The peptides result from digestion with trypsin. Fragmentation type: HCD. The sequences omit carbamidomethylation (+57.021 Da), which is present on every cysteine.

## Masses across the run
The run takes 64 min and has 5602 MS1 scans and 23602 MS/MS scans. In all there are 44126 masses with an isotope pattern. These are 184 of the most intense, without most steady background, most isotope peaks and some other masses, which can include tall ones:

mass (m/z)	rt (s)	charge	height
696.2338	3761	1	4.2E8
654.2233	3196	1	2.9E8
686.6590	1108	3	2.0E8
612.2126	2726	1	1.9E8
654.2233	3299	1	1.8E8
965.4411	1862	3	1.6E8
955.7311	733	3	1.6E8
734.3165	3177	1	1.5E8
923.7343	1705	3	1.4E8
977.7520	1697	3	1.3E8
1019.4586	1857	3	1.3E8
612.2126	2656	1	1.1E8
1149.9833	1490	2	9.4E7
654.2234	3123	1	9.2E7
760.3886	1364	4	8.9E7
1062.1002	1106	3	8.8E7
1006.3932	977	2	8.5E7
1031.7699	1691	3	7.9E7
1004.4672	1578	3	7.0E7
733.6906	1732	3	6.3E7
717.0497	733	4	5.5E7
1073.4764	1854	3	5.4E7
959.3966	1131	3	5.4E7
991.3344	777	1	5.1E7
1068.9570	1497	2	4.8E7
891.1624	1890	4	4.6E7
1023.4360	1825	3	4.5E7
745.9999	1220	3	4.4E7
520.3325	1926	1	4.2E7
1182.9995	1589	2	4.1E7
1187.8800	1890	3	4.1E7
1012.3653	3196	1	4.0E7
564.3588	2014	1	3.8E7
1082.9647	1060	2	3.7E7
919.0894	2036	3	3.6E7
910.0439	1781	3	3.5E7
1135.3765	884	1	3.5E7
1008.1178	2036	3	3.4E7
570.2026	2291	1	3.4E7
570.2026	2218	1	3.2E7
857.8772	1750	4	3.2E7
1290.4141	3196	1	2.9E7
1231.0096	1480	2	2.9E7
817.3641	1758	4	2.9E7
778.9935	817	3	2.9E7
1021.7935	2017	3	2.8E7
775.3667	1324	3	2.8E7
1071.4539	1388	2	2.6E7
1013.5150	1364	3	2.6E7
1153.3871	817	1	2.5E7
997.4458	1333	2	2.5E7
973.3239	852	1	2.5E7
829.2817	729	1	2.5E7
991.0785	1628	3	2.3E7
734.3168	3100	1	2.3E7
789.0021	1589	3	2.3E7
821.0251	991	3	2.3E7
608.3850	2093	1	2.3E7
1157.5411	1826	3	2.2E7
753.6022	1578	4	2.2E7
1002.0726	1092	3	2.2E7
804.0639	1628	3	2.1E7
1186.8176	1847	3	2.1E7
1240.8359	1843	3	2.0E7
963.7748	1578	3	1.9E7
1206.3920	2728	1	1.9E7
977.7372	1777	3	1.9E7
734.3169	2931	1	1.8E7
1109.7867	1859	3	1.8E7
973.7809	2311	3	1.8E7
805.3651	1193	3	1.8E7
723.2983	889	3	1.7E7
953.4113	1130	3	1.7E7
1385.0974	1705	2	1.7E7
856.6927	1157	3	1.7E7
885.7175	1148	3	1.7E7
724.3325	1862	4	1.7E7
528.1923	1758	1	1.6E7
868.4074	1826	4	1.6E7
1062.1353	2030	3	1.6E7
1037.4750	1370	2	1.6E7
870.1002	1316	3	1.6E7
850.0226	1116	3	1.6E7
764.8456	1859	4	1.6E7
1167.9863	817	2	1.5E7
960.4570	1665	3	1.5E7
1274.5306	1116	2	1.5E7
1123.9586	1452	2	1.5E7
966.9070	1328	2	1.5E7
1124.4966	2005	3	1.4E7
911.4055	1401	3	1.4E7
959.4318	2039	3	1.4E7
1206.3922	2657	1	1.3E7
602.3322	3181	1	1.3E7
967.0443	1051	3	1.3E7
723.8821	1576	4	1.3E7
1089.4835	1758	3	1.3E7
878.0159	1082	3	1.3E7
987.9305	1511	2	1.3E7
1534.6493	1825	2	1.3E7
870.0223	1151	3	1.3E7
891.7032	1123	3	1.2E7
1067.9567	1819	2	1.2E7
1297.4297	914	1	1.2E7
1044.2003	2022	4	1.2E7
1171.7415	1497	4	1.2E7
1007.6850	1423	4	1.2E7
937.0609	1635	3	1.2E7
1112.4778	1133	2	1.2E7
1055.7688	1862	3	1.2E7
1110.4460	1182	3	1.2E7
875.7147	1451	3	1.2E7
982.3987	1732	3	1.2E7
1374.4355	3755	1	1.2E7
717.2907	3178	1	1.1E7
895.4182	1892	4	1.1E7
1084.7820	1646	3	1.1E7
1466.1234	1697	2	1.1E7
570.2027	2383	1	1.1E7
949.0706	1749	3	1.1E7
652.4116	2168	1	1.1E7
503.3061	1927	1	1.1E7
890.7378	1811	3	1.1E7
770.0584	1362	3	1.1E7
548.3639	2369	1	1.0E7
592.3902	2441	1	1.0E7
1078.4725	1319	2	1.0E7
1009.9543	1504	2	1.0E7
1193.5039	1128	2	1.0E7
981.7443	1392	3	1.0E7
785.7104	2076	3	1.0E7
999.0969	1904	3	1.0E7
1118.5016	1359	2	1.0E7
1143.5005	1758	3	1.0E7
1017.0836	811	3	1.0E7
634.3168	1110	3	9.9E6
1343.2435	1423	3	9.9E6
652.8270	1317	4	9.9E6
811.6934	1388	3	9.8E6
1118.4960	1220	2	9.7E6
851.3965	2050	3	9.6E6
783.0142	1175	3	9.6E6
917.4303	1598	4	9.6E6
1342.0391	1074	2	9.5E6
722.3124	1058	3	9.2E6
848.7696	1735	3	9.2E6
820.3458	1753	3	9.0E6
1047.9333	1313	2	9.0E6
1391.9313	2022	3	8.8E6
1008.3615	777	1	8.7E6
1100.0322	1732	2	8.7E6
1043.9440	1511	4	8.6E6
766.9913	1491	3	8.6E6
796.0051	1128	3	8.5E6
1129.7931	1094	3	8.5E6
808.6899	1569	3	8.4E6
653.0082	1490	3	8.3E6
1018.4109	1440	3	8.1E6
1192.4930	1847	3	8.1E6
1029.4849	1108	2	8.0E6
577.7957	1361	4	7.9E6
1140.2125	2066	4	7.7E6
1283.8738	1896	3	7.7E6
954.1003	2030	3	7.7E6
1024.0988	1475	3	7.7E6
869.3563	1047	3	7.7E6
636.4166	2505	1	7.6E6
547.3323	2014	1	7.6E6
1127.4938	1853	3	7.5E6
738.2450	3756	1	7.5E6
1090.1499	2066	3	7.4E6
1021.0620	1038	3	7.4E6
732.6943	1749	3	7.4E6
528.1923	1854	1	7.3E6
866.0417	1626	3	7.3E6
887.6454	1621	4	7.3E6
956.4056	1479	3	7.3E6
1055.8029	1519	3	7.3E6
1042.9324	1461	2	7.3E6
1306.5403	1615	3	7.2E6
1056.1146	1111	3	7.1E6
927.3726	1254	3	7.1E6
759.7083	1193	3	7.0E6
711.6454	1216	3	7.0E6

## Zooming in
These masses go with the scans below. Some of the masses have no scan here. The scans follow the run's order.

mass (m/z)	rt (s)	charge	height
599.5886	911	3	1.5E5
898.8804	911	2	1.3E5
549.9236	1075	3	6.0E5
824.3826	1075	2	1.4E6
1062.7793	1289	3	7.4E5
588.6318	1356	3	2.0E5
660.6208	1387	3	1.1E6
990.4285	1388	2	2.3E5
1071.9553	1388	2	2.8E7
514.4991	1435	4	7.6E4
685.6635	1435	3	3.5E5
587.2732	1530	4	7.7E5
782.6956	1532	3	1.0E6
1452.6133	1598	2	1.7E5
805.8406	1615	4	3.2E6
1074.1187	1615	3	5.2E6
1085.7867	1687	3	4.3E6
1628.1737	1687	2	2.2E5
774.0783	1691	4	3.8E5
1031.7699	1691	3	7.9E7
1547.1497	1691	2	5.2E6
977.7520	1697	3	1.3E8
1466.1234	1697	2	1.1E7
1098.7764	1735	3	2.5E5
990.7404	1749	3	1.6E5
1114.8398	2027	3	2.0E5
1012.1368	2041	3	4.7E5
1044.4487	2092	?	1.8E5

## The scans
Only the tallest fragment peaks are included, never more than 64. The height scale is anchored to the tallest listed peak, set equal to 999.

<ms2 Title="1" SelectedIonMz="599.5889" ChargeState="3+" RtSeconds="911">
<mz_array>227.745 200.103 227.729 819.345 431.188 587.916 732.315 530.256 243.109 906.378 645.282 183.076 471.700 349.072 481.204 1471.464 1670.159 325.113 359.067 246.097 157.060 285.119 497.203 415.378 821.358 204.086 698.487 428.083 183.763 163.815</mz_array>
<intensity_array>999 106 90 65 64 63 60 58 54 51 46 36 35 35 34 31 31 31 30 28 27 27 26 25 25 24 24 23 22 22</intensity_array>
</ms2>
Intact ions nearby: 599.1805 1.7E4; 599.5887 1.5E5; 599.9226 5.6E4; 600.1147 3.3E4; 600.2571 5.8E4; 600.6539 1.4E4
Rank 1: AQTTNSNSSSSSDVSTHS
Conf.: confident, 99%
Other possibilities: none found
Peak identities: b2-NH3 (183.076), b2 (200.103), y2 (243.109), y4 (431.188), y5 (530.256), y6 (645.282), y7 (732.315), y8 (819.345), y9 (906.378)

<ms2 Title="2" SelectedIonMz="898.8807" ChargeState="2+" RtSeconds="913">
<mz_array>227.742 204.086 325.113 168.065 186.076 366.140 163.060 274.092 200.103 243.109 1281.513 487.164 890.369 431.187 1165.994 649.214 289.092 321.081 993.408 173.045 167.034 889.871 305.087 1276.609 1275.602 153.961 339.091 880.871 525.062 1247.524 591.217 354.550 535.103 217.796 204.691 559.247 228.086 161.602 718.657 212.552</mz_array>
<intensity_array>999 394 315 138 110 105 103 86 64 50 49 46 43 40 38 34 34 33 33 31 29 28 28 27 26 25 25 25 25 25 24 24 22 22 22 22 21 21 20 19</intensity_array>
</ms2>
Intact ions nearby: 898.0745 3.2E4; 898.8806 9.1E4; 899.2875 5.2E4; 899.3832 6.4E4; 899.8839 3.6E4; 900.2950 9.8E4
Same neutral mass as scan 1, in a different charge state and at about the same time. Shared peaks include scan 1's b2, y2 and y4.
Rank 1: AQTTNSNSSSSSDVSTHS
Conf.: probable, 90%
Other possibilities: none found
Peak identities: b2 (200.103), y2 (243.109), y4 (431.187), p-H2O^2 (889.871), p-NH3^2 (890.369), y10 (993.408), y13 (1281.513)

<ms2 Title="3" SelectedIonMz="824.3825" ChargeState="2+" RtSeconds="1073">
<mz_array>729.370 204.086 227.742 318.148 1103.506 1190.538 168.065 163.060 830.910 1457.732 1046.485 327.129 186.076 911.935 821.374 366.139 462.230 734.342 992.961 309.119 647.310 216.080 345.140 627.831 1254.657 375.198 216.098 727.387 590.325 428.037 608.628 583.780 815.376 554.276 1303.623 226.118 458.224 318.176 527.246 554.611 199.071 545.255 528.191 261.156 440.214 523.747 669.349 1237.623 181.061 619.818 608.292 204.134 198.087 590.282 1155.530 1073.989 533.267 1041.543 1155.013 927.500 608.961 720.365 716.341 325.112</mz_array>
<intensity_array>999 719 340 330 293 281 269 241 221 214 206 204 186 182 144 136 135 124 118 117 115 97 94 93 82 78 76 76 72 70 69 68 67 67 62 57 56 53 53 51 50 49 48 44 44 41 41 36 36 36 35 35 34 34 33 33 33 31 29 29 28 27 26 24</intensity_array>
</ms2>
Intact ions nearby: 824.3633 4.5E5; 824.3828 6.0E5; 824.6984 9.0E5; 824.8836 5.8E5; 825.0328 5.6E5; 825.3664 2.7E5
Rank 1: ESQLSGPQSSGGASGGGGK
Conf.: confident, 99%
Other possibilities: none found
Peak identities: int(GAS-H2O) (198.087), b2-H2O (199.071), y2 (204.134), int(GAS) (216.098), y3 (261.156), y4 (318.176), b3-H2O (327.129), b3 (345.140), y5 (375.198), b4-H2O (440.214), b4 (458.224), y6 (462.230), y13^2 (523.747), b5-H2O (527.246), y7 (533.267), b5 (545.255), y9 (647.310), y17^2 (716.341), y10 (734.342), p-H2O^2 (815.376), y11 (821.374), y13 (1046.485), y14 (1103.506), y15 (1190.538), y16 (1303.623)

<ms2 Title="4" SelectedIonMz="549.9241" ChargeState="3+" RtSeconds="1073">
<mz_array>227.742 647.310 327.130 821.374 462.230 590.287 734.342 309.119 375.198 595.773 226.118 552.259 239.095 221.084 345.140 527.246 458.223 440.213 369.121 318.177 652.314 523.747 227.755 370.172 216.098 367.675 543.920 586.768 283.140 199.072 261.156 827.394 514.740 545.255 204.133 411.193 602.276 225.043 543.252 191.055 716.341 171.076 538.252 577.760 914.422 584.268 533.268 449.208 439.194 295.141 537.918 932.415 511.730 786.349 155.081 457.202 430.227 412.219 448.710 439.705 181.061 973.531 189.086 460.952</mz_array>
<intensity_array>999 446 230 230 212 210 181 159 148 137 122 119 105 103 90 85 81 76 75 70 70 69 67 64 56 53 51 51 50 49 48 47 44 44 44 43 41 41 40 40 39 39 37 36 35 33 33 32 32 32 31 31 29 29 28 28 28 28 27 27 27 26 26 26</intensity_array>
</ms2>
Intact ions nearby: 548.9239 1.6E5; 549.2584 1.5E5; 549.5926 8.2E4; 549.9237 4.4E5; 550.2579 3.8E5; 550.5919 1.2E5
Same neutral mass as scan 3, in a different charge state and at about the same time. Recurring here: scan 3's y5, y6, y7, y9, y10, y11, y13^2 and y17^2.
Rank 1: ESQLSGPQSSGGASGGGGK
Conf.: confident, 99%
Other possibilities: none found
Peak identities: int(GP) (155.081), a2 (189.086), b2-H2O (199.072), y2 (204.133), int(SQ) (216.098), int(PQ) (226.118), y3 (261.156), int(GPQ) (283.140), y4 (318.177), b3-H2O (327.130), b3 (345.140), y10^2 (367.675), int(SGPQ) (370.172), y5 (375.198), y11^2 (411.193), a4 (430.227), b4-H2O (440.213), int(PQSSG) (457.202), b4 (458.223), y6 (462.230), y13-H2O^2 (514.740), y13^2 (523.747), b5-H2O (527.246), y7 (533.268), y14-H2O^2 (543.252), p-H2O^3 (543.920), b5 (545.255), y14^2 (552.259), b6-H2O (584.268), y15-H2O^2 (586.768), y8 (590.287), y15^2 (595.773), b6 (602.276), y9 (647.310), y16^2 (652.314), y17^2 (716.341), y10 (734.342), y11 (821.374), b8 (827.394), b9 (914.422), y12-NH3 (932.415)

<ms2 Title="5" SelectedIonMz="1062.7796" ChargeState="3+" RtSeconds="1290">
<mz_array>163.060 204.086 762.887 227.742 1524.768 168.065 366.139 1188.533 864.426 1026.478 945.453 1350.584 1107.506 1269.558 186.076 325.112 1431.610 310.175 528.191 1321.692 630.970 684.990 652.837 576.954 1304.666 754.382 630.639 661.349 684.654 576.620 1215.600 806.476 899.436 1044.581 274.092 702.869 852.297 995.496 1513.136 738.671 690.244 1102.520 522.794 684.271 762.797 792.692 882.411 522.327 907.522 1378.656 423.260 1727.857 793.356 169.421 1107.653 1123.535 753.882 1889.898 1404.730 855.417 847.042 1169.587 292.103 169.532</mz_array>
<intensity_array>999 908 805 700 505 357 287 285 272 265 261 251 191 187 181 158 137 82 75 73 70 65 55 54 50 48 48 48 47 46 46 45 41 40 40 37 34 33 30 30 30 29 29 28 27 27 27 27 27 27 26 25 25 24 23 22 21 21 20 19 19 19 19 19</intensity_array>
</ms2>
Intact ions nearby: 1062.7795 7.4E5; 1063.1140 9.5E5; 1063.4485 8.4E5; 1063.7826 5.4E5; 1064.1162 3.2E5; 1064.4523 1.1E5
Rank 1: YNHTGQVVIYK with an N-glycan of about 1865 Da, composition not settled
Conf.: probable, 90%
Other possibilities: none found
Peak identities: HexNAc-2H2O oxonium (168.065), HexNAc-H2O oxonium (186.076), HexNAc oxonium (204.086), y2 (310.175), HexHexNAc oxonium (366.139), y3 (423.260), y4 (522.327), y9^2 (522.794), Hex2HexNAc oxonium (528.191), Y2^3 (576.620), Y2^3 13C (576.954), Y3^3 (630.639), Y3^3 13C (630.970), Y0^2 (661.349), b6-NH3 (684.271), Y4^3 (684.654), Y4^3 13C (684.990), Y5^3 (738.671), Y1^2 (762.887), y7 (806.476), Y2^2 (864.426), b8-NH3 (882.411), b8 (899.436), y8 (907.522), Y3^2 (945.453), b9-NH3 (995.496), Y4^2 (1026.478), y9 (1044.581), Y5^2 (1107.506), Y0 (1321.692), Y1 (1524.768), Y2 (1727.857), Y3 (1889.898)

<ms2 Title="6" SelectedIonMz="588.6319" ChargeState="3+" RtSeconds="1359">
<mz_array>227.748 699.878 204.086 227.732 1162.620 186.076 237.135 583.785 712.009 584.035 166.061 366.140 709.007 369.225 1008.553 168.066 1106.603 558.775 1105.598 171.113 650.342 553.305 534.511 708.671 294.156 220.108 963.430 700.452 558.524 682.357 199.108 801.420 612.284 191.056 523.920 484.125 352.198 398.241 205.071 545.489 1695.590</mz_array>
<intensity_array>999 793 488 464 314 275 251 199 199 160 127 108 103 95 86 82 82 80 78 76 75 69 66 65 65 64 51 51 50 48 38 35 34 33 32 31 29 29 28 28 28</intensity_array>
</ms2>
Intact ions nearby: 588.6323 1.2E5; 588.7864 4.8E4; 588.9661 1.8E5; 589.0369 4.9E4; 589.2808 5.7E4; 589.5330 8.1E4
Rank 1: VHGPPAET[Glycan:O-HexNAc1Hex1]LQPPR
Conf.: probable, 90%
Other possibilities: none found
Peak identities: HexNAc-2H2O oxonium (168.066), HexNAc-H2O oxonium (186.076), HexNAc oxonium (204.086), b2 (237.135), b3 (294.156), y3-NH3 (352.198), HexHexNAc oxonium (366.140), y3 (369.225), y10^2 (553.305), y12^2 (650.342), Y0^2 (699.878), Y1^2 (801.420), y9 (1008.553), y10 (1105.598), y10 13C (1106.603), y11 (1162.620)

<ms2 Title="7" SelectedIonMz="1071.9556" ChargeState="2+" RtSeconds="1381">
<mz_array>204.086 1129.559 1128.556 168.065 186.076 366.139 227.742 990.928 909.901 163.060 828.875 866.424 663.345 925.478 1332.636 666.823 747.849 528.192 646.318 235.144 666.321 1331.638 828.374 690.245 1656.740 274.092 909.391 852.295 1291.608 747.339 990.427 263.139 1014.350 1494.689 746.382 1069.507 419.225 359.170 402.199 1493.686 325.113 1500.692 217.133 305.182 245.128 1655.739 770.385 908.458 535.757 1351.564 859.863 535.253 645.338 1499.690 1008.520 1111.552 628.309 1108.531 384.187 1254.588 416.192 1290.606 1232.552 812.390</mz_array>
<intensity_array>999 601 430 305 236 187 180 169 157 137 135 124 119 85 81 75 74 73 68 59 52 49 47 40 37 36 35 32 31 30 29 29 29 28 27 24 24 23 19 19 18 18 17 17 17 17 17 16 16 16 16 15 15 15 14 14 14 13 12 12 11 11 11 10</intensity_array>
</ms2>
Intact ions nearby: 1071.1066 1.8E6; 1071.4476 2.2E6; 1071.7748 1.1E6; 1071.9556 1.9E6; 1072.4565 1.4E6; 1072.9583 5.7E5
Rank 1: YVPFN[Glycan:HexNAc2Hex5]GTK selected as M+1
Conf.: probable, 90%
Other possibilities: none found
Peak identities: HexNAc-2H2O oxonium (168.065), HexNAc-H2O oxonium (186.076), HexNAc oxonium (204.086), a2 (235.144), b2-H2O (245.128), b2 (263.139), y3 (305.182), int(PFN) (359.170), HexHexNAc oxonium (366.139), y4-NH3 (402.199), int(PFNG) (416.192), y4 (419.225), Hex2HexNAc oxonium (528.192), y6-H2O (645.338), y6-NH3 (646.318), y6 (663.345), Y2^2 (666.321), Y2^2 13C (666.823), Y3^2 (747.339), Y4^2 (828.374), Y4^2 13C (828.875), Y5^2 (909.391), Y0 (925.478), Y1 (1128.556), Y1 13C (1129.559), Y2 (1331.638), Y2 13C (1332.636), Y3 (1493.686), Y3 13C (1494.689), Y4 (1655.739), Y4 13C (1656.740)

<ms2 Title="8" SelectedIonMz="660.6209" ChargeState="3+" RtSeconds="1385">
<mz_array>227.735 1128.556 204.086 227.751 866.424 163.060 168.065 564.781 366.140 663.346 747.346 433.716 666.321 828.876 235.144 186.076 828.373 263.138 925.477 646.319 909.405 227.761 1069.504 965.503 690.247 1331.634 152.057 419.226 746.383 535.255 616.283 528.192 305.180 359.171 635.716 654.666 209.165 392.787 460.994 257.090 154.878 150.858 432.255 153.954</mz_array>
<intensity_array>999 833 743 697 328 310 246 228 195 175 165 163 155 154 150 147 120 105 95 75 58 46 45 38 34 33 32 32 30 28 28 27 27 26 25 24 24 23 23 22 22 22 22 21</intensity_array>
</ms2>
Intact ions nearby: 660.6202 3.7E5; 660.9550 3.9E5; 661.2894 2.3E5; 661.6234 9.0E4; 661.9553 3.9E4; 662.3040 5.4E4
Rank 1: YVPFN[Glycan:HexNAc2Hex4]GTK
Conf.: probable, 90%
Other possibilities: none found
Peak identities: HexNAc-2H2O oxonium (168.065), HexNAc-H2O oxonium (186.076), HexNAc oxonium (204.086), a2 (235.144), b2 (263.138), y3 (305.180), int(PFN) (359.171), HexHexNAc oxonium (366.140), y4 (419.226), Hex2HexNAc oxonium (528.192), Y1^2 (564.781), y6-NH3 (646.319), y6 (663.346), Y2^2 (666.321), Y3^2 (747.346), Y4^2 (828.373), Y4^2 13C (828.876), Y5^2 (909.405), Y0 (925.477), Y1 (1128.556), Y2 (1331.634)

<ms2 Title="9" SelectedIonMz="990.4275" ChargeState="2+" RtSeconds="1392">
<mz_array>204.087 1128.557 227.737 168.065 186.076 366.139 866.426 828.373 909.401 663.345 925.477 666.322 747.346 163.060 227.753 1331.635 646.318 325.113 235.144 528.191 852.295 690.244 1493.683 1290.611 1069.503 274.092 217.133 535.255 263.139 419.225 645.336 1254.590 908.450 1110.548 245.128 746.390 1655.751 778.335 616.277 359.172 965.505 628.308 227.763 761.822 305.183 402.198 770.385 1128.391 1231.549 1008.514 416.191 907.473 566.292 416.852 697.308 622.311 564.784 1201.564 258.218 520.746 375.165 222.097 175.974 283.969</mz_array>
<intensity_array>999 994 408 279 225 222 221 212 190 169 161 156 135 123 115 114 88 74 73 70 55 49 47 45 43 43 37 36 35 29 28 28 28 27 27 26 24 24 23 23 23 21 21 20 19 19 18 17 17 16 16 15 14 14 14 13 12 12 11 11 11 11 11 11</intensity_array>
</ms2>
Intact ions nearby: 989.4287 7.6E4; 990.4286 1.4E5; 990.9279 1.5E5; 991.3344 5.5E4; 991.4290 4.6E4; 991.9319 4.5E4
Rank 1: YVPFNGTK carrying about 1054 Da of N-glycan of unsettled composition
Conf.: probable, 90%
Other possibilities: none found
Peak identities: HexNAc-2H2O oxonium (168.065), HexNAc-H2O oxonium (186.076), HexNAc oxonium (204.087), a2 (235.144), b2-H2O (245.128), b2 (263.139), y3 (305.183), int(PFN) (359.172), HexHexNAc oxonium (366.139), y4-NH3 (402.198), int(PFNG) (416.191), y4 (419.225), Hex2HexNAc oxonium (528.191), Y1^2 (564.784), y5 (566.292), y6-H2O (645.336), y6-NH3 (646.318), y6 (663.345), Y2^2 (666.322), Y3^2 (747.346), Y4^2 (828.373), Y5^2 (909.401), Y0 (925.477), Y1 (1128.557), Y2 (1331.635), Y3 (1493.683), Y4 (1655.751)

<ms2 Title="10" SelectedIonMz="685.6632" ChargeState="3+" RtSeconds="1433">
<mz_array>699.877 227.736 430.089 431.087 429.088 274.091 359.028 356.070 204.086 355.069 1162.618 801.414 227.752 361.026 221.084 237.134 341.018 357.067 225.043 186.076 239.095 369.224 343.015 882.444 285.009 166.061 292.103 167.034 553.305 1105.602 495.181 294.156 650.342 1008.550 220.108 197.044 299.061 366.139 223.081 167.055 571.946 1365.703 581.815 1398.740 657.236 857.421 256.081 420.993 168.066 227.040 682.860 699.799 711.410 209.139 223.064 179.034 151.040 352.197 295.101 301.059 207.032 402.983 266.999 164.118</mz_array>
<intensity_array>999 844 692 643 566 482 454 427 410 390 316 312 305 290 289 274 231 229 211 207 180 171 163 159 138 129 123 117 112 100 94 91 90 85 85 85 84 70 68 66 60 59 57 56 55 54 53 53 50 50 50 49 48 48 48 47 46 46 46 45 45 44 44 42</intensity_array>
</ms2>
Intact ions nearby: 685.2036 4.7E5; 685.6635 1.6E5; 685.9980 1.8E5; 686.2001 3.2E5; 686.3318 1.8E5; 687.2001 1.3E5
Rank 1: VHGPPAET[Glycan:O-HexNAc1Hex1NeuAc1]LQPPR
Conf.: probable, 90%
Other possibilities: none found
Peak identities: HexNAc-2H2O oxonium (168.066), HexNAc-H2O oxonium (186.076), HexNAc oxonium (204.086), a2 (209.139), b2 (237.134), NeuAc-H2O oxonium (274.091), NeuAc oxonium (292.103), b3 (294.156), y3-NH3 (352.197), HexHexNAc oxonium (366.139), y3 (369.224), y10^2 (553.305), y11^2 (581.815), y12^2 (650.342), HexHexNAcNeuAc oxonium (657.236), Y0^2 (699.877), y6 (711.410), Y1^2 (801.414), y9 (1008.550), y10 (1105.602), y11 (1162.618), Y0 (1398.740)

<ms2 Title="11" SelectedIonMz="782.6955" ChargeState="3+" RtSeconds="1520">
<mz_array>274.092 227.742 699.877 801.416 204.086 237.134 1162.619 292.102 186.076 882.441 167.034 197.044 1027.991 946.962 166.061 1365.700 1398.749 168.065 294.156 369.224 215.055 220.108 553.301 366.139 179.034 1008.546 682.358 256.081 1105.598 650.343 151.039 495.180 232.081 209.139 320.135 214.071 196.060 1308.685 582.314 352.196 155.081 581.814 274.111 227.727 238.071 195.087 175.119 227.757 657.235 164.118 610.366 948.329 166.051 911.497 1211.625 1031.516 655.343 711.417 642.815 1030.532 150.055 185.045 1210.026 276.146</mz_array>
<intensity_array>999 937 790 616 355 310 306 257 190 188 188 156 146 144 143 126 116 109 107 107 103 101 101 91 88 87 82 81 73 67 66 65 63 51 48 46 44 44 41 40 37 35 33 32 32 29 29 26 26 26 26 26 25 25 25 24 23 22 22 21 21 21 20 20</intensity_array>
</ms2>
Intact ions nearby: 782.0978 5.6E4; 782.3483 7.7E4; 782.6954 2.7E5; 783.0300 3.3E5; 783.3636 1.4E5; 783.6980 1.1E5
Rank 1: VHGPPAET[Glycan:O-HexNAc1Hex1NeuAc2]LQPPR
Conf.: probable, 90%
Other possibilities: none found
Peak identities: int(GP) (155.081), HexNAc-2H2O oxonium (168.065), y1 (175.119), HexNAc-H2O oxonium (186.076), int(HG) (195.087), HexNAc oxonium (204.086), a2 (209.139), b2 (237.134), NeuAc-H2O oxonium (274.092), b3-H2O (276.146), NeuAc oxonium (292.102), b3 (294.156), y3-NH3 (352.196), HexHexNAc oxonium (366.139), y3 (369.224), y10^2 (553.301), y11^2 (581.814), y11^2 13C (582.314), y5 (610.366), y12^2 (650.343), HexHexNAcNeuAc oxonium (657.235), Y0^2 (699.877), y6 (711.417), Y1^2 (801.416), y8 (911.497), y9 (1008.546), b10 (1030.532), y10 (1105.598), y11 (1162.619), Y0 (1398.749)

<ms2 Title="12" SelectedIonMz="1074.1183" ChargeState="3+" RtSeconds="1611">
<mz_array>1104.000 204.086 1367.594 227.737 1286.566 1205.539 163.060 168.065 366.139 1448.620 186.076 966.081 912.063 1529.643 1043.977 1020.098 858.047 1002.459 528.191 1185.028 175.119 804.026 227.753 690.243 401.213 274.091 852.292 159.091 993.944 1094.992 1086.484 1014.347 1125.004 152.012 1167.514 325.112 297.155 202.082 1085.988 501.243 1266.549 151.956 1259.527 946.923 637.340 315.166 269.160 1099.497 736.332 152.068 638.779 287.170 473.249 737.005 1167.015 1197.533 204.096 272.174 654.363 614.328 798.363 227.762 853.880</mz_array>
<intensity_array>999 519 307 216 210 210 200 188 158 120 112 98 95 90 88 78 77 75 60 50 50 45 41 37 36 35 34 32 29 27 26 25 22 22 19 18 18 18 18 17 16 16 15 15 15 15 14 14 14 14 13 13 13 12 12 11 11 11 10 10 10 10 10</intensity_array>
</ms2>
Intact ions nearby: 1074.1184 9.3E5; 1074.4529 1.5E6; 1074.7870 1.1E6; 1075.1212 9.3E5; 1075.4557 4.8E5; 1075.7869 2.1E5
Rank 1: GGSLWLN[Glycan:HexNAc2Hex5]CSTNCPRPER
Conf.: probable, 90%
Other possibilities: none found
Peak identities: Imm-W (159.091), HexNAc-2H2O oxonium (168.065), y1 (175.119), HexNAc-H2O oxonium (186.076), b3 (202.082), HexNAc oxonium (204.086), a4 (287.170), b4-H2O (297.155), b4 (315.166), HexHexNAc oxonium (366.139), y3 (401.213), a5 (473.249), b5 (501.243), Hex2HexNAc oxonium (528.191), b6 (614.328), y5-NH3 (637.340), y10^2 (638.779), y5 (654.363), Y1^3 (736.332), Y2^3 (804.026), Y3^3 (858.047), Y4^3 (912.063), Y5^3 (966.081), Y0^2 (1002.459), y9-NH3 (1099.497), Y1^2 (1104.000), Y2^2 (1205.539), y10-NH3 (1259.527), Y3^2 (1286.566), Y4^2 (1367.594), Y5^2 (1448.620)

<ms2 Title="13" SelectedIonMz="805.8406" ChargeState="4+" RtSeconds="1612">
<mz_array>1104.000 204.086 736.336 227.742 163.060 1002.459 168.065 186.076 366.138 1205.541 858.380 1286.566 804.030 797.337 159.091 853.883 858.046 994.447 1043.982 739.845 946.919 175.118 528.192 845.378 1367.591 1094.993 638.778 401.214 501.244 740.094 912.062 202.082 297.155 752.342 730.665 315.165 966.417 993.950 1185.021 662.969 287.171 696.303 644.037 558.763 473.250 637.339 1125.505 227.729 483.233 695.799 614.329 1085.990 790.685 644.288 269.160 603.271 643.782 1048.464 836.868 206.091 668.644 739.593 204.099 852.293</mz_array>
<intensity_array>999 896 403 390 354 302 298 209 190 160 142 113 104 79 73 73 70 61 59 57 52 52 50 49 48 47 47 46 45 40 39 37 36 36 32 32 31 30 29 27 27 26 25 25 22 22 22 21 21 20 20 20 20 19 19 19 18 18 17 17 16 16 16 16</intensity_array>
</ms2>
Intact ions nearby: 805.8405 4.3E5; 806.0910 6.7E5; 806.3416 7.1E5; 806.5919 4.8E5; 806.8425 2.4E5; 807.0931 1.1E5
Rank 1: GGSLWLN[Glycan:HexNAc2Hex5]CSTNCPRPER
Conf.: probable, 90%
Other possibilities: none found
Peak identities: Imm-W (159.091), HexNAc-2H2O oxonium (168.065), y1 (175.118), HexNAc-H2O oxonium (186.076), b3 (202.082), HexNAc oxonium (204.086), a4 (287.171), b4-H2O (297.155), b4 (315.165), HexHexNAc oxonium (366.138), y3 (401.214), a5 (473.250), b5-H2O (483.233), b5 (501.244), Hex2HexNAc oxonium (528.192), y9^2 (558.763), Y2^4 (603.271), b6 (614.329), y5-NH3 (637.339), y10^2 (638.778), Y3^4 (643.782), Y3^4 13C (644.037), Y3^4 13C2 (644.288), Y0^3 (668.644), y11^2 (695.799), y11^2 13C (696.303), Y1^3 (736.336), y12^2 (752.342), Y2^3 (804.030), y13-NH3^2 (836.868), y13^2 (845.378), Y3^3 (858.046), Y3^3 13C (858.380), Y4^3 (912.062), Y0^2 (1002.459), Y1^2 (1104.000), Y2^2 (1205.541), Y3^2 (1286.566), Y4^2 (1367.591)

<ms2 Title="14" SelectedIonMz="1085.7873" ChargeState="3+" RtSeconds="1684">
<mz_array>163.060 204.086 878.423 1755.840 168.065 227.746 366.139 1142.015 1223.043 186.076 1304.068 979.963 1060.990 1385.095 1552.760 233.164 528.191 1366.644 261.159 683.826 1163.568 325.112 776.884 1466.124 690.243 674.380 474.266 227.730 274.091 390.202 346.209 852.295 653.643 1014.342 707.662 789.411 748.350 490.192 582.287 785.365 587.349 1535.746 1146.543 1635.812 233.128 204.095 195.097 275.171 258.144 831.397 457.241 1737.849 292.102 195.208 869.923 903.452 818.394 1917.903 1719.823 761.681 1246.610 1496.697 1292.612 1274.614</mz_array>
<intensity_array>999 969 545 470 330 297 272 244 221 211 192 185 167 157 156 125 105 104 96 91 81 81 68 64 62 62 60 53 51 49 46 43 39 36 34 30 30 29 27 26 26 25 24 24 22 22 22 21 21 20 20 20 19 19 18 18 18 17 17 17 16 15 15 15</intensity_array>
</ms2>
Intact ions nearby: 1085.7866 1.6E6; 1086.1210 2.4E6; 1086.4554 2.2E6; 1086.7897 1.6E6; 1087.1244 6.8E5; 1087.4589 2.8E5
Rank 1: FLEPYNDSIQAQK carrying about 1703 Da of N-glycan of unsettled composition
Conf.: probable, 90%
Other possibilities: none found
Peak identities: HexNAc-2H2O oxonium (168.065), HexNAc-H2O oxonium (186.076), HexNAc oxonium (204.086), a2 (233.164), y2-NH3 (258.144), b2 (261.159), y2 (275.171), y3 (346.209), HexHexNAc oxonium (366.139), b3 (390.202), y4-NH3 (457.241), y4 (474.266), int(PYND) (490.192), Hex2HexNAc oxonium (528.191), y10^2 (582.287), y5 (587.349), Y2^3 (653.643), y6 (674.380), Y3^3 (707.662), Y4^3 (761.681), Y0^2 (776.884), y7 (789.411), Y1^2 (878.423), y8 (903.452), Y2^2 (979.963), Y3^2 (1060.990), Y4^2 (1142.015), y10-NH3 (1146.543), y10 (1163.568), Y5^2 (1223.043), y11 (1292.612), Y0 (1552.760), Y1 (1755.840)

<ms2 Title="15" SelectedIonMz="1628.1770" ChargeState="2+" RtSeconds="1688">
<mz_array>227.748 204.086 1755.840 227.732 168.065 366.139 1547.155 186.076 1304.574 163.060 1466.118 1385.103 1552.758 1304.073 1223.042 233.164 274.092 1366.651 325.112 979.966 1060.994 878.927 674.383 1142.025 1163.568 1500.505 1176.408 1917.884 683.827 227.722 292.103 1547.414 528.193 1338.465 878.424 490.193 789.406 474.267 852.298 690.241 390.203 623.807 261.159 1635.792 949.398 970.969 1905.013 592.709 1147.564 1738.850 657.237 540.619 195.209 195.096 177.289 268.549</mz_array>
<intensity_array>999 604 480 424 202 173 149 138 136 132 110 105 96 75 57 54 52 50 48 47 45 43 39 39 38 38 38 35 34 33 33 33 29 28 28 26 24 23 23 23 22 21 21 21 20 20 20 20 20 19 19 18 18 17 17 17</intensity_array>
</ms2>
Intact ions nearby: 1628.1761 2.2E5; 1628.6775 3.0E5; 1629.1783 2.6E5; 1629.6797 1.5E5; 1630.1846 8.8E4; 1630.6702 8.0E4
Rank 1: FLEPYNDSIQAQK plus an N-glycan near 1703 Da; its composition is open
Conf.: probable, 90%
Other possibilities: none found
Peak identities: HexNAc-2H2O oxonium (168.065), HexNAc-H2O oxonium (186.076), HexNAc oxonium (204.086), a2 (233.164), b2 (261.159), HexHexNAc oxonium (366.139), b3 (390.203), y4 (474.267), int(PYND) (490.193), Hex2HexNAc oxonium (528.193), y6 (674.383), y7 (789.406), Y1^2 (878.424), Y1^2 13C (878.927), b8-NH3 (949.398), Y2^2 (979.966), Y3^2 (1060.994), Y4^2 (1142.025), y10 (1163.568), Y5^2 (1223.042), Y0 (1552.758), Y1 (1755.840)

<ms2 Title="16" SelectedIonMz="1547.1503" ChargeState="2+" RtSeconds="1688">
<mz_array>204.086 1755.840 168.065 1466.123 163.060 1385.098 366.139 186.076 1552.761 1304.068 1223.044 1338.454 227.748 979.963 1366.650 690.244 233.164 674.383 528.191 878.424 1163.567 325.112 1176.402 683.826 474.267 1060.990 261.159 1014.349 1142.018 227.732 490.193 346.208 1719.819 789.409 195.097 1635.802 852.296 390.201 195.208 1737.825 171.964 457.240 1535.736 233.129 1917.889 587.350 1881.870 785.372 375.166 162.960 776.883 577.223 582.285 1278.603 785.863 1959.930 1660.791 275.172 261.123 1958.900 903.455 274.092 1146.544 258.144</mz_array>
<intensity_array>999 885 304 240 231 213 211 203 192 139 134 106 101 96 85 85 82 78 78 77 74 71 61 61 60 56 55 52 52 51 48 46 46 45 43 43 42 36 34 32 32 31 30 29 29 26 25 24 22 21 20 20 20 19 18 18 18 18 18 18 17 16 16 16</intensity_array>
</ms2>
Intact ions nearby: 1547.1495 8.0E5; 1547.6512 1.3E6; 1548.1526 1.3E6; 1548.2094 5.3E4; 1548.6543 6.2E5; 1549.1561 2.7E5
Rank 1: FLEPYN[Glycan:HexNAc2Hex7]DSIQAQK
Conf.: probable, 90%
Other possibilities: none found
Peak identities: HexNAc-2H2O oxonium (168.065), HexNAc-H2O oxonium (186.076), HexNAc oxonium (204.086), int(PY-CO) (233.129), a2 (233.164), y2-NH3 (258.144), int(PY) (261.123), b2 (261.159), y2 (275.172), y3 (346.208), HexHexNAc oxonium (366.139), int(PYN) (375.166), b3 (390.201), y4-NH3 (457.240), y4 (474.267), int(PYND) (490.193), Hex2HexNAc oxonium (528.191), int(PYNDS) (577.223), y10^2 (582.285), y5 (587.350), y6 (674.383), Y0^2 (776.883), y7 (789.409), Y1^2 (878.424), y8 (903.455), Y2^2 (979.963), Y3^2 (1060.990), Y4^2 (1142.018), y10-NH3 (1146.544), y10 (1163.567), Y5^2 (1223.044), b11 (1278.603), Y0 (1552.761), Y1 (1755.840)

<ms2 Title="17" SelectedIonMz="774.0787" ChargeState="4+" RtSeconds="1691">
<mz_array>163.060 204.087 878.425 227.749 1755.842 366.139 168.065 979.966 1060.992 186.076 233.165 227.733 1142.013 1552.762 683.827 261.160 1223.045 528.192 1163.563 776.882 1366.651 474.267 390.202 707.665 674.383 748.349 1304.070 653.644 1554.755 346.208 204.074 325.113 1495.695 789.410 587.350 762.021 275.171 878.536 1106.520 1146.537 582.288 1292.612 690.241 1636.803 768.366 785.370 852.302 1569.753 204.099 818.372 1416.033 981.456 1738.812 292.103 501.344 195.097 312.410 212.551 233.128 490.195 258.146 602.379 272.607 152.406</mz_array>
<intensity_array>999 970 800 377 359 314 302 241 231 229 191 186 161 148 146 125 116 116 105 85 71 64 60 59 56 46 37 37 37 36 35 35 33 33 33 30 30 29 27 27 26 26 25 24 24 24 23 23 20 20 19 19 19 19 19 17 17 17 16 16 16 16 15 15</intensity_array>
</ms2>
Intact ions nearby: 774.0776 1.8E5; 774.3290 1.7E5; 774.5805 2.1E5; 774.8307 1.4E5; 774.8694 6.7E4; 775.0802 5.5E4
Rank 1: FLEPYN[Glycan:HexNAc2Hex7]DSIQAQK
Conf.: probable, 90%
Other possibilities: none found
Peak identities: HexNAc-2H2O oxonium (168.065), HexNAc-H2O oxonium (186.076), HexNAc oxonium (204.087), a2 (233.165), y2-NH3 (258.146), b2 (261.160), y2 (275.171), y3 (346.208), HexHexNAc oxonium (366.139), b3 (390.202), y4 (474.267), int(PYND) (490.195), Hex2HexNAc oxonium (528.192), y10^2 (582.288), y5 (587.350), Y2^3 (653.644), y6 (674.383), Y3^3 (707.665), Y0^2 (776.882), y7 (789.410), Y1^2 (878.425), Y2^2 (979.966), Y3^2 (1060.992), Y4^2 (1142.013), y10-NH3 (1146.537), y10 (1163.563), Y5^2 (1223.045), y11 (1292.612), Y0 (1552.762), Y1 (1755.842)

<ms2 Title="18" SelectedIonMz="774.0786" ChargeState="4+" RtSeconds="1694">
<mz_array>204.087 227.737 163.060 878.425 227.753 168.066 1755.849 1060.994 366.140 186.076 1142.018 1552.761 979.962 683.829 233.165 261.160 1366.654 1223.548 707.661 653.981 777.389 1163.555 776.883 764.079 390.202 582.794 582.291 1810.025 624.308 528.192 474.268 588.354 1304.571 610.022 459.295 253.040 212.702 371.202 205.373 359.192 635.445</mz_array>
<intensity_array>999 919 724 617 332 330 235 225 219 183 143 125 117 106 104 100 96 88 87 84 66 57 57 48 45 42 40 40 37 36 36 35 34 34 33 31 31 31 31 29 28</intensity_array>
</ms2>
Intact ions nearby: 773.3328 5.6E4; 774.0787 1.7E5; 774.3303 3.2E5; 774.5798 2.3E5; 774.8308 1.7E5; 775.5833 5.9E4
Rank 1: FLEPYN[Glycan:HexNAc2Hex7]DSIQAQK
Conf.: probable, 90%
Other possibilities: none found
Peak identities: HexNAc-2H2O oxonium (168.066), HexNAc-H2O oxonium (186.076), HexNAc oxonium (204.087), a2 (233.165), b2 (261.160), HexHexNAc oxonium (366.140), b3 (390.202), y4 (474.268), Hex2HexNAc oxonium (528.192), y10^2 (582.291), y10^2 13C (582.794), Y3^3 (707.661), Y0^2 (776.883), Y0^2 13C (777.389), Y1^2 (878.425), Y2^2 (979.962), Y3^2 (1060.994), Y4^2 (1142.018), Y0 (1552.761), Y1 (1755.849)

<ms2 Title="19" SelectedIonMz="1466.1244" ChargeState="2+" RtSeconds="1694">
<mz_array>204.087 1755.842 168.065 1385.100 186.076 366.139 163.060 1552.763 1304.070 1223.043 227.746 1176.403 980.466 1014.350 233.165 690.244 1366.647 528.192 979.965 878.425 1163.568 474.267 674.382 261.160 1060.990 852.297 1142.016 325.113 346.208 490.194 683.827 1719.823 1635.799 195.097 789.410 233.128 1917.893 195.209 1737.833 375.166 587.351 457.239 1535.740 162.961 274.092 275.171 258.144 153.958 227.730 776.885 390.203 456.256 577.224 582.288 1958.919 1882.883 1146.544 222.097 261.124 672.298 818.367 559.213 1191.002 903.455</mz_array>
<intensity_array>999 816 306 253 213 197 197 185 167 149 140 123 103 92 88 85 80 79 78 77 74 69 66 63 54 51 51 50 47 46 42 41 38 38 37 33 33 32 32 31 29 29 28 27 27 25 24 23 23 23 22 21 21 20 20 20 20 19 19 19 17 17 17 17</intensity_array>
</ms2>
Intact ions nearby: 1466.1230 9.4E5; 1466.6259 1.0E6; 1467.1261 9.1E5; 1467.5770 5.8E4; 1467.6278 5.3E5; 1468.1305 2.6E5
Rank 1: FLEPYNDSIQAQK, glycosylated (about 1378 Da of glycan, composition uncertain)
Conf.: probable, 90%
Other possibilities: none found
Peak identities: HexNAc-2H2O oxonium (168.065), HexNAc-H2O oxonium (186.076), HexNAc oxonium (204.087), int(PY-CO) (233.128), a2 (233.165), y2-NH3 (258.144), int(PY) (261.124), b2 (261.160), y2 (275.171), y3 (346.208), HexHexNAc oxonium (366.139), int(PYN) (375.166), b3 (390.203), y4-H2O (456.256), y4-NH3 (457.239), y4 (474.267), int(PYND) (490.194), Hex2HexNAc oxonium (528.192), int(PYNDS) (577.224), y10^2 (582.288), y5 (587.351), y6 (674.382), Y0^2 (776.885), y7 (789.410), Y1^2 (878.425), y8 (903.455), Y2^2 (979.965), Y2^2 13C (980.466), Y3^2 (1060.990), Y4^2 (1142.016), y10-NH3 (1146.544), y10 (1163.568), Y5^2 (1223.043), Y0 (1552.763), Y1 (1755.842), Y2 (1958.919)

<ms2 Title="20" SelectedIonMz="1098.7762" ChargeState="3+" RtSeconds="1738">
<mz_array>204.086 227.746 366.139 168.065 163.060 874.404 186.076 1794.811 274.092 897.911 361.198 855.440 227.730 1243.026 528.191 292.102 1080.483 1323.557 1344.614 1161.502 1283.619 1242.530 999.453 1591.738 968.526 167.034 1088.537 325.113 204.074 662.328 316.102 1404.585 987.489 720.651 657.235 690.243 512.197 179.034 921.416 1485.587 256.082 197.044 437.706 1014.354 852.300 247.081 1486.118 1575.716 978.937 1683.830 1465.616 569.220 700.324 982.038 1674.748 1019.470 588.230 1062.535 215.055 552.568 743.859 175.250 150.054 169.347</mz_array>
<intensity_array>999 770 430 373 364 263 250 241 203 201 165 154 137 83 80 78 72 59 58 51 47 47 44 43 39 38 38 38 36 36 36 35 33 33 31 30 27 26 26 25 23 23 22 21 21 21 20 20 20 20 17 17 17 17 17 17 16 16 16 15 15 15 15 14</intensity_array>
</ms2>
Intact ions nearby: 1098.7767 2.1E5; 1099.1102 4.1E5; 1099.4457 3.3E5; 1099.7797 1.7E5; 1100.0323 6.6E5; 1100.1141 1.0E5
Rank 1: SSSNQTLPDSVDWR, glycosylated (about 1703 Da of glycan, composition uncertain)
Conf.: probable, 90%
Other possibilities: none found
Peak identities: HexNAc-2H2O oxonium (168.065), HexNAc-H2O oxonium (186.076), HexNAc oxonium (204.086), y2 (361.198), HexHexNAc oxonium (366.139), y7^2 (437.706), Hex2HexNAc oxonium (528.191), b6-NH3 (588.230), y5 (662.328), b7-H2O (700.324), Y3^3 (720.651), y7 (874.404), Y1^2 (897.911), y8 (987.489), Y3^2 (1080.483), y9 (1088.537), Y4^2 (1161.502), Y5^2 (1242.530), Y5^2 13C (1243.026), Y0 (1591.738), Y1 (1794.811)

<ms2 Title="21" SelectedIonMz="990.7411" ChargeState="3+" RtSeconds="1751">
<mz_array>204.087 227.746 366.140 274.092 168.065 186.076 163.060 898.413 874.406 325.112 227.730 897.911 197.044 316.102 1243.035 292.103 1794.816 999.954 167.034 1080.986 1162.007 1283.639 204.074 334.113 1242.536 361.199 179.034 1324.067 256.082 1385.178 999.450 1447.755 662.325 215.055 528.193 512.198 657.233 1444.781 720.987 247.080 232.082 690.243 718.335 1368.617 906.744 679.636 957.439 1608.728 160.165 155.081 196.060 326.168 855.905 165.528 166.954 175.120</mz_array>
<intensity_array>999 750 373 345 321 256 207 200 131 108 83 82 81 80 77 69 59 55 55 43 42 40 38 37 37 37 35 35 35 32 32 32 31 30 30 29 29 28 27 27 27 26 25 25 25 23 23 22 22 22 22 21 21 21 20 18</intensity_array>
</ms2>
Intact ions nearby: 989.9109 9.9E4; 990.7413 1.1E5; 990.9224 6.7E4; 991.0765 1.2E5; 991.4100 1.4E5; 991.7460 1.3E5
Rank 1: SSSNQTLPDSVDWR with an N-glycan of about 1378 Da, composition not settled
Conf.: probable, 90%
Other possibilities: none found
Peak identities: HexNAc-2H2O oxonium (168.065), y1 (175.120), HexNAc-H2O oxonium (186.076), HexNAc oxonium (204.087), int(LPD) (326.168), y2 (361.199), HexHexNAc oxonium (366.140), Hex2HexNAc oxonium (528.193), y5 (662.325), b7 (718.335), y7 (874.406), Y1^2 (897.911), Y5^2 (1242.536), Y5^2 13C (1243.035), Y1 (1794.816)

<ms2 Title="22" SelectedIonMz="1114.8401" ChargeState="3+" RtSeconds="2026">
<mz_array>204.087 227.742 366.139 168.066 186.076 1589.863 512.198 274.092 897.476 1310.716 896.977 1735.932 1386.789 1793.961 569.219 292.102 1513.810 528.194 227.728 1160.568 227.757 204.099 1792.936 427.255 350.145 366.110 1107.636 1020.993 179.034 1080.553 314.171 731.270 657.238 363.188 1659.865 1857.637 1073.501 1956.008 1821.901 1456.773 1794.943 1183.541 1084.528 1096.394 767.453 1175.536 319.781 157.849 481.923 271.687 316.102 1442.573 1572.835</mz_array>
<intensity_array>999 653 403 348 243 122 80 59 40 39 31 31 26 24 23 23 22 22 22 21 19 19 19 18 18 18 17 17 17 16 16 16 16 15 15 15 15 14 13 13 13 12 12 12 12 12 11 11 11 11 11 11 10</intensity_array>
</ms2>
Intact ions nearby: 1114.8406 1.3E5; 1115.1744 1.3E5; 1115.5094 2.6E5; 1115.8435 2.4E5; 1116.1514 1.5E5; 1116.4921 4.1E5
Rank 1: VDVIVANLTVTDK, glycosylated (about 1956 Da of glycan, composition uncertain)
Conf.: probable, 90%
Other possibilities: none found
Peak identities: HexNAc-2H2O oxonium (168.066), HexNAc-H2O oxonium (186.076), HexNAc oxonium (204.087), b3 (314.171), y3 (363.188), HexHexNAc oxonium (366.139), b4 (427.255), HexHexNAcFuc oxonium (512.198), Hex2HexNAc oxonium (528.194), Y2^2 (896.977), Y2^2 13C (897.476), b11-H2O (1107.636), Y0 (1386.789), Y1 (1589.863), Y1+Fuc (1735.932), Y2 (1792.936)

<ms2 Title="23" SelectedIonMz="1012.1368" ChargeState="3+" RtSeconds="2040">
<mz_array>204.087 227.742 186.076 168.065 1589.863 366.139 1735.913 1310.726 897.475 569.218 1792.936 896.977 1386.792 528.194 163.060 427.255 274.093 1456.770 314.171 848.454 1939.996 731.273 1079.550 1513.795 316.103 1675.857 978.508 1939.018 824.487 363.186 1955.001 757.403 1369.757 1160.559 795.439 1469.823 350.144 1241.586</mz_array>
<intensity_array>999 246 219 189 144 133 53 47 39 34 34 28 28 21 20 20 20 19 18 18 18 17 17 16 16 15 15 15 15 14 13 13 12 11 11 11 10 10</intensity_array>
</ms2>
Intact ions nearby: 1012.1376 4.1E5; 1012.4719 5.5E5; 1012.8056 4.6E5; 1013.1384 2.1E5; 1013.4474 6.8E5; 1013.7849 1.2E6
Rank 1: VDVIVAN[Glycan:HexNAc5Hex3Fuc1]LTVTDK
Conf.: probable, 90%
Other possibilities: none found
Peak identities: HexNAc-2H2O oxonium (168.065), HexNAc-H2O oxonium (186.076), HexNAc oxonium (204.087), b3 (314.171), y3 (363.186), HexHexNAc oxonium (366.139), b4 (427.255), Hex2HexNAc oxonium (528.194), Y1^2 (795.439), b8 (824.487), Y2^2 (896.977), Y2^2 13C (897.475), Y0 (1386.792), Y1 (1589.863), Y1+Fuc (1735.913), Y2 (1792.936), Y2+Fuc (1939.018), Y3 (1955.001)

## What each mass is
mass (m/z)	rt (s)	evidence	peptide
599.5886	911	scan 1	AQTTNSNSSSSSDVSTHS
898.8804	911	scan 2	AQTTNSNSSSSSDVSTHS
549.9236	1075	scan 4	ESQLSGPQSSGGASGGGGK
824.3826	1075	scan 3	ESQLSGPQSSGGASGGGGK
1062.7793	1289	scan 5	YNHTGQVVIYK plus an N-glycan near 1865 Da; its composition is open
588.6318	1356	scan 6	VHGPPAET[Glycan:O-HexNAc1Hex1]LQPPR
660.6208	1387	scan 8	YVPFN[Glycan:HexNAc2Hex4]GTK
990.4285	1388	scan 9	YVPFNGTK, glycosylated (about 1054 Da of glycan, composition uncertain)
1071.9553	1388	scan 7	YVPFN[Glycan:HexNAc2Hex5]GTK selected as M+1
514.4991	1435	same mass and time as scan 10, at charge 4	VHGPPAET[Glycan:O-HexNAc1Hex1NeuAc1]LQPPR
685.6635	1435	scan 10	VHGPPAET[Glycan:O-HexNAc1Hex1NeuAc1]LQPPR
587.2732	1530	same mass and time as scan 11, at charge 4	VHGPPAET[Glycan:O-HexNAc1Hex1NeuAc2]LQPPR
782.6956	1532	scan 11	VHGPPAET[Glycan:O-HexNAc1Hex1NeuAc2]LQPPR
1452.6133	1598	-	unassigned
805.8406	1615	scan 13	GGSLWLN[Glycan:HexNAc2Hex5]CSTNCPRPER
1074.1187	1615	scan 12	GGSLWLN[Glycan:HexNAc2Hex5]CSTNCPRPER
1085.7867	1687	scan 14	FLEPYNDSIQAQK carrying about 1703 Da of N-glycan of unsettled composition
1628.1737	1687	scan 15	FLEPYNDSIQAQK plus an N-glycan near 1703 Da; its composition is open
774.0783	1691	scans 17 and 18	FLEPYN[Glycan:HexNAc2Hex7]DSIQAQK
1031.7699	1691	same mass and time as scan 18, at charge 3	FLEPYN[Glycan:HexNAc2Hex7]DSIQAQK
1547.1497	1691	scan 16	FLEPYN[Glycan:HexNAc2Hex7]DSIQAQK
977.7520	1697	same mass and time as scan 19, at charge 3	FLEPYNDSIQAQK with an N-glycan of about 1378 Da, composition not settled
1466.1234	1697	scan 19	FLEPYNDSIQAQK plus an N-glycan near 1378 Da; its composition is open
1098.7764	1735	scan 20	SSSNQTLPDSVDWR with an N-glycan of about 1703 Da, composition not settled
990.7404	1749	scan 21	SSSNQTLPDSVDWR carrying about 1378 Da of N-glycan of unsettled composition
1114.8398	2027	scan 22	VDVIVANLTVTDK carrying about 1956 Da of N-glycan of unsettled composition
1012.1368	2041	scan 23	VDVIVAN[Glycan:HexNAc5Hex3Fuc1]LTVTDK
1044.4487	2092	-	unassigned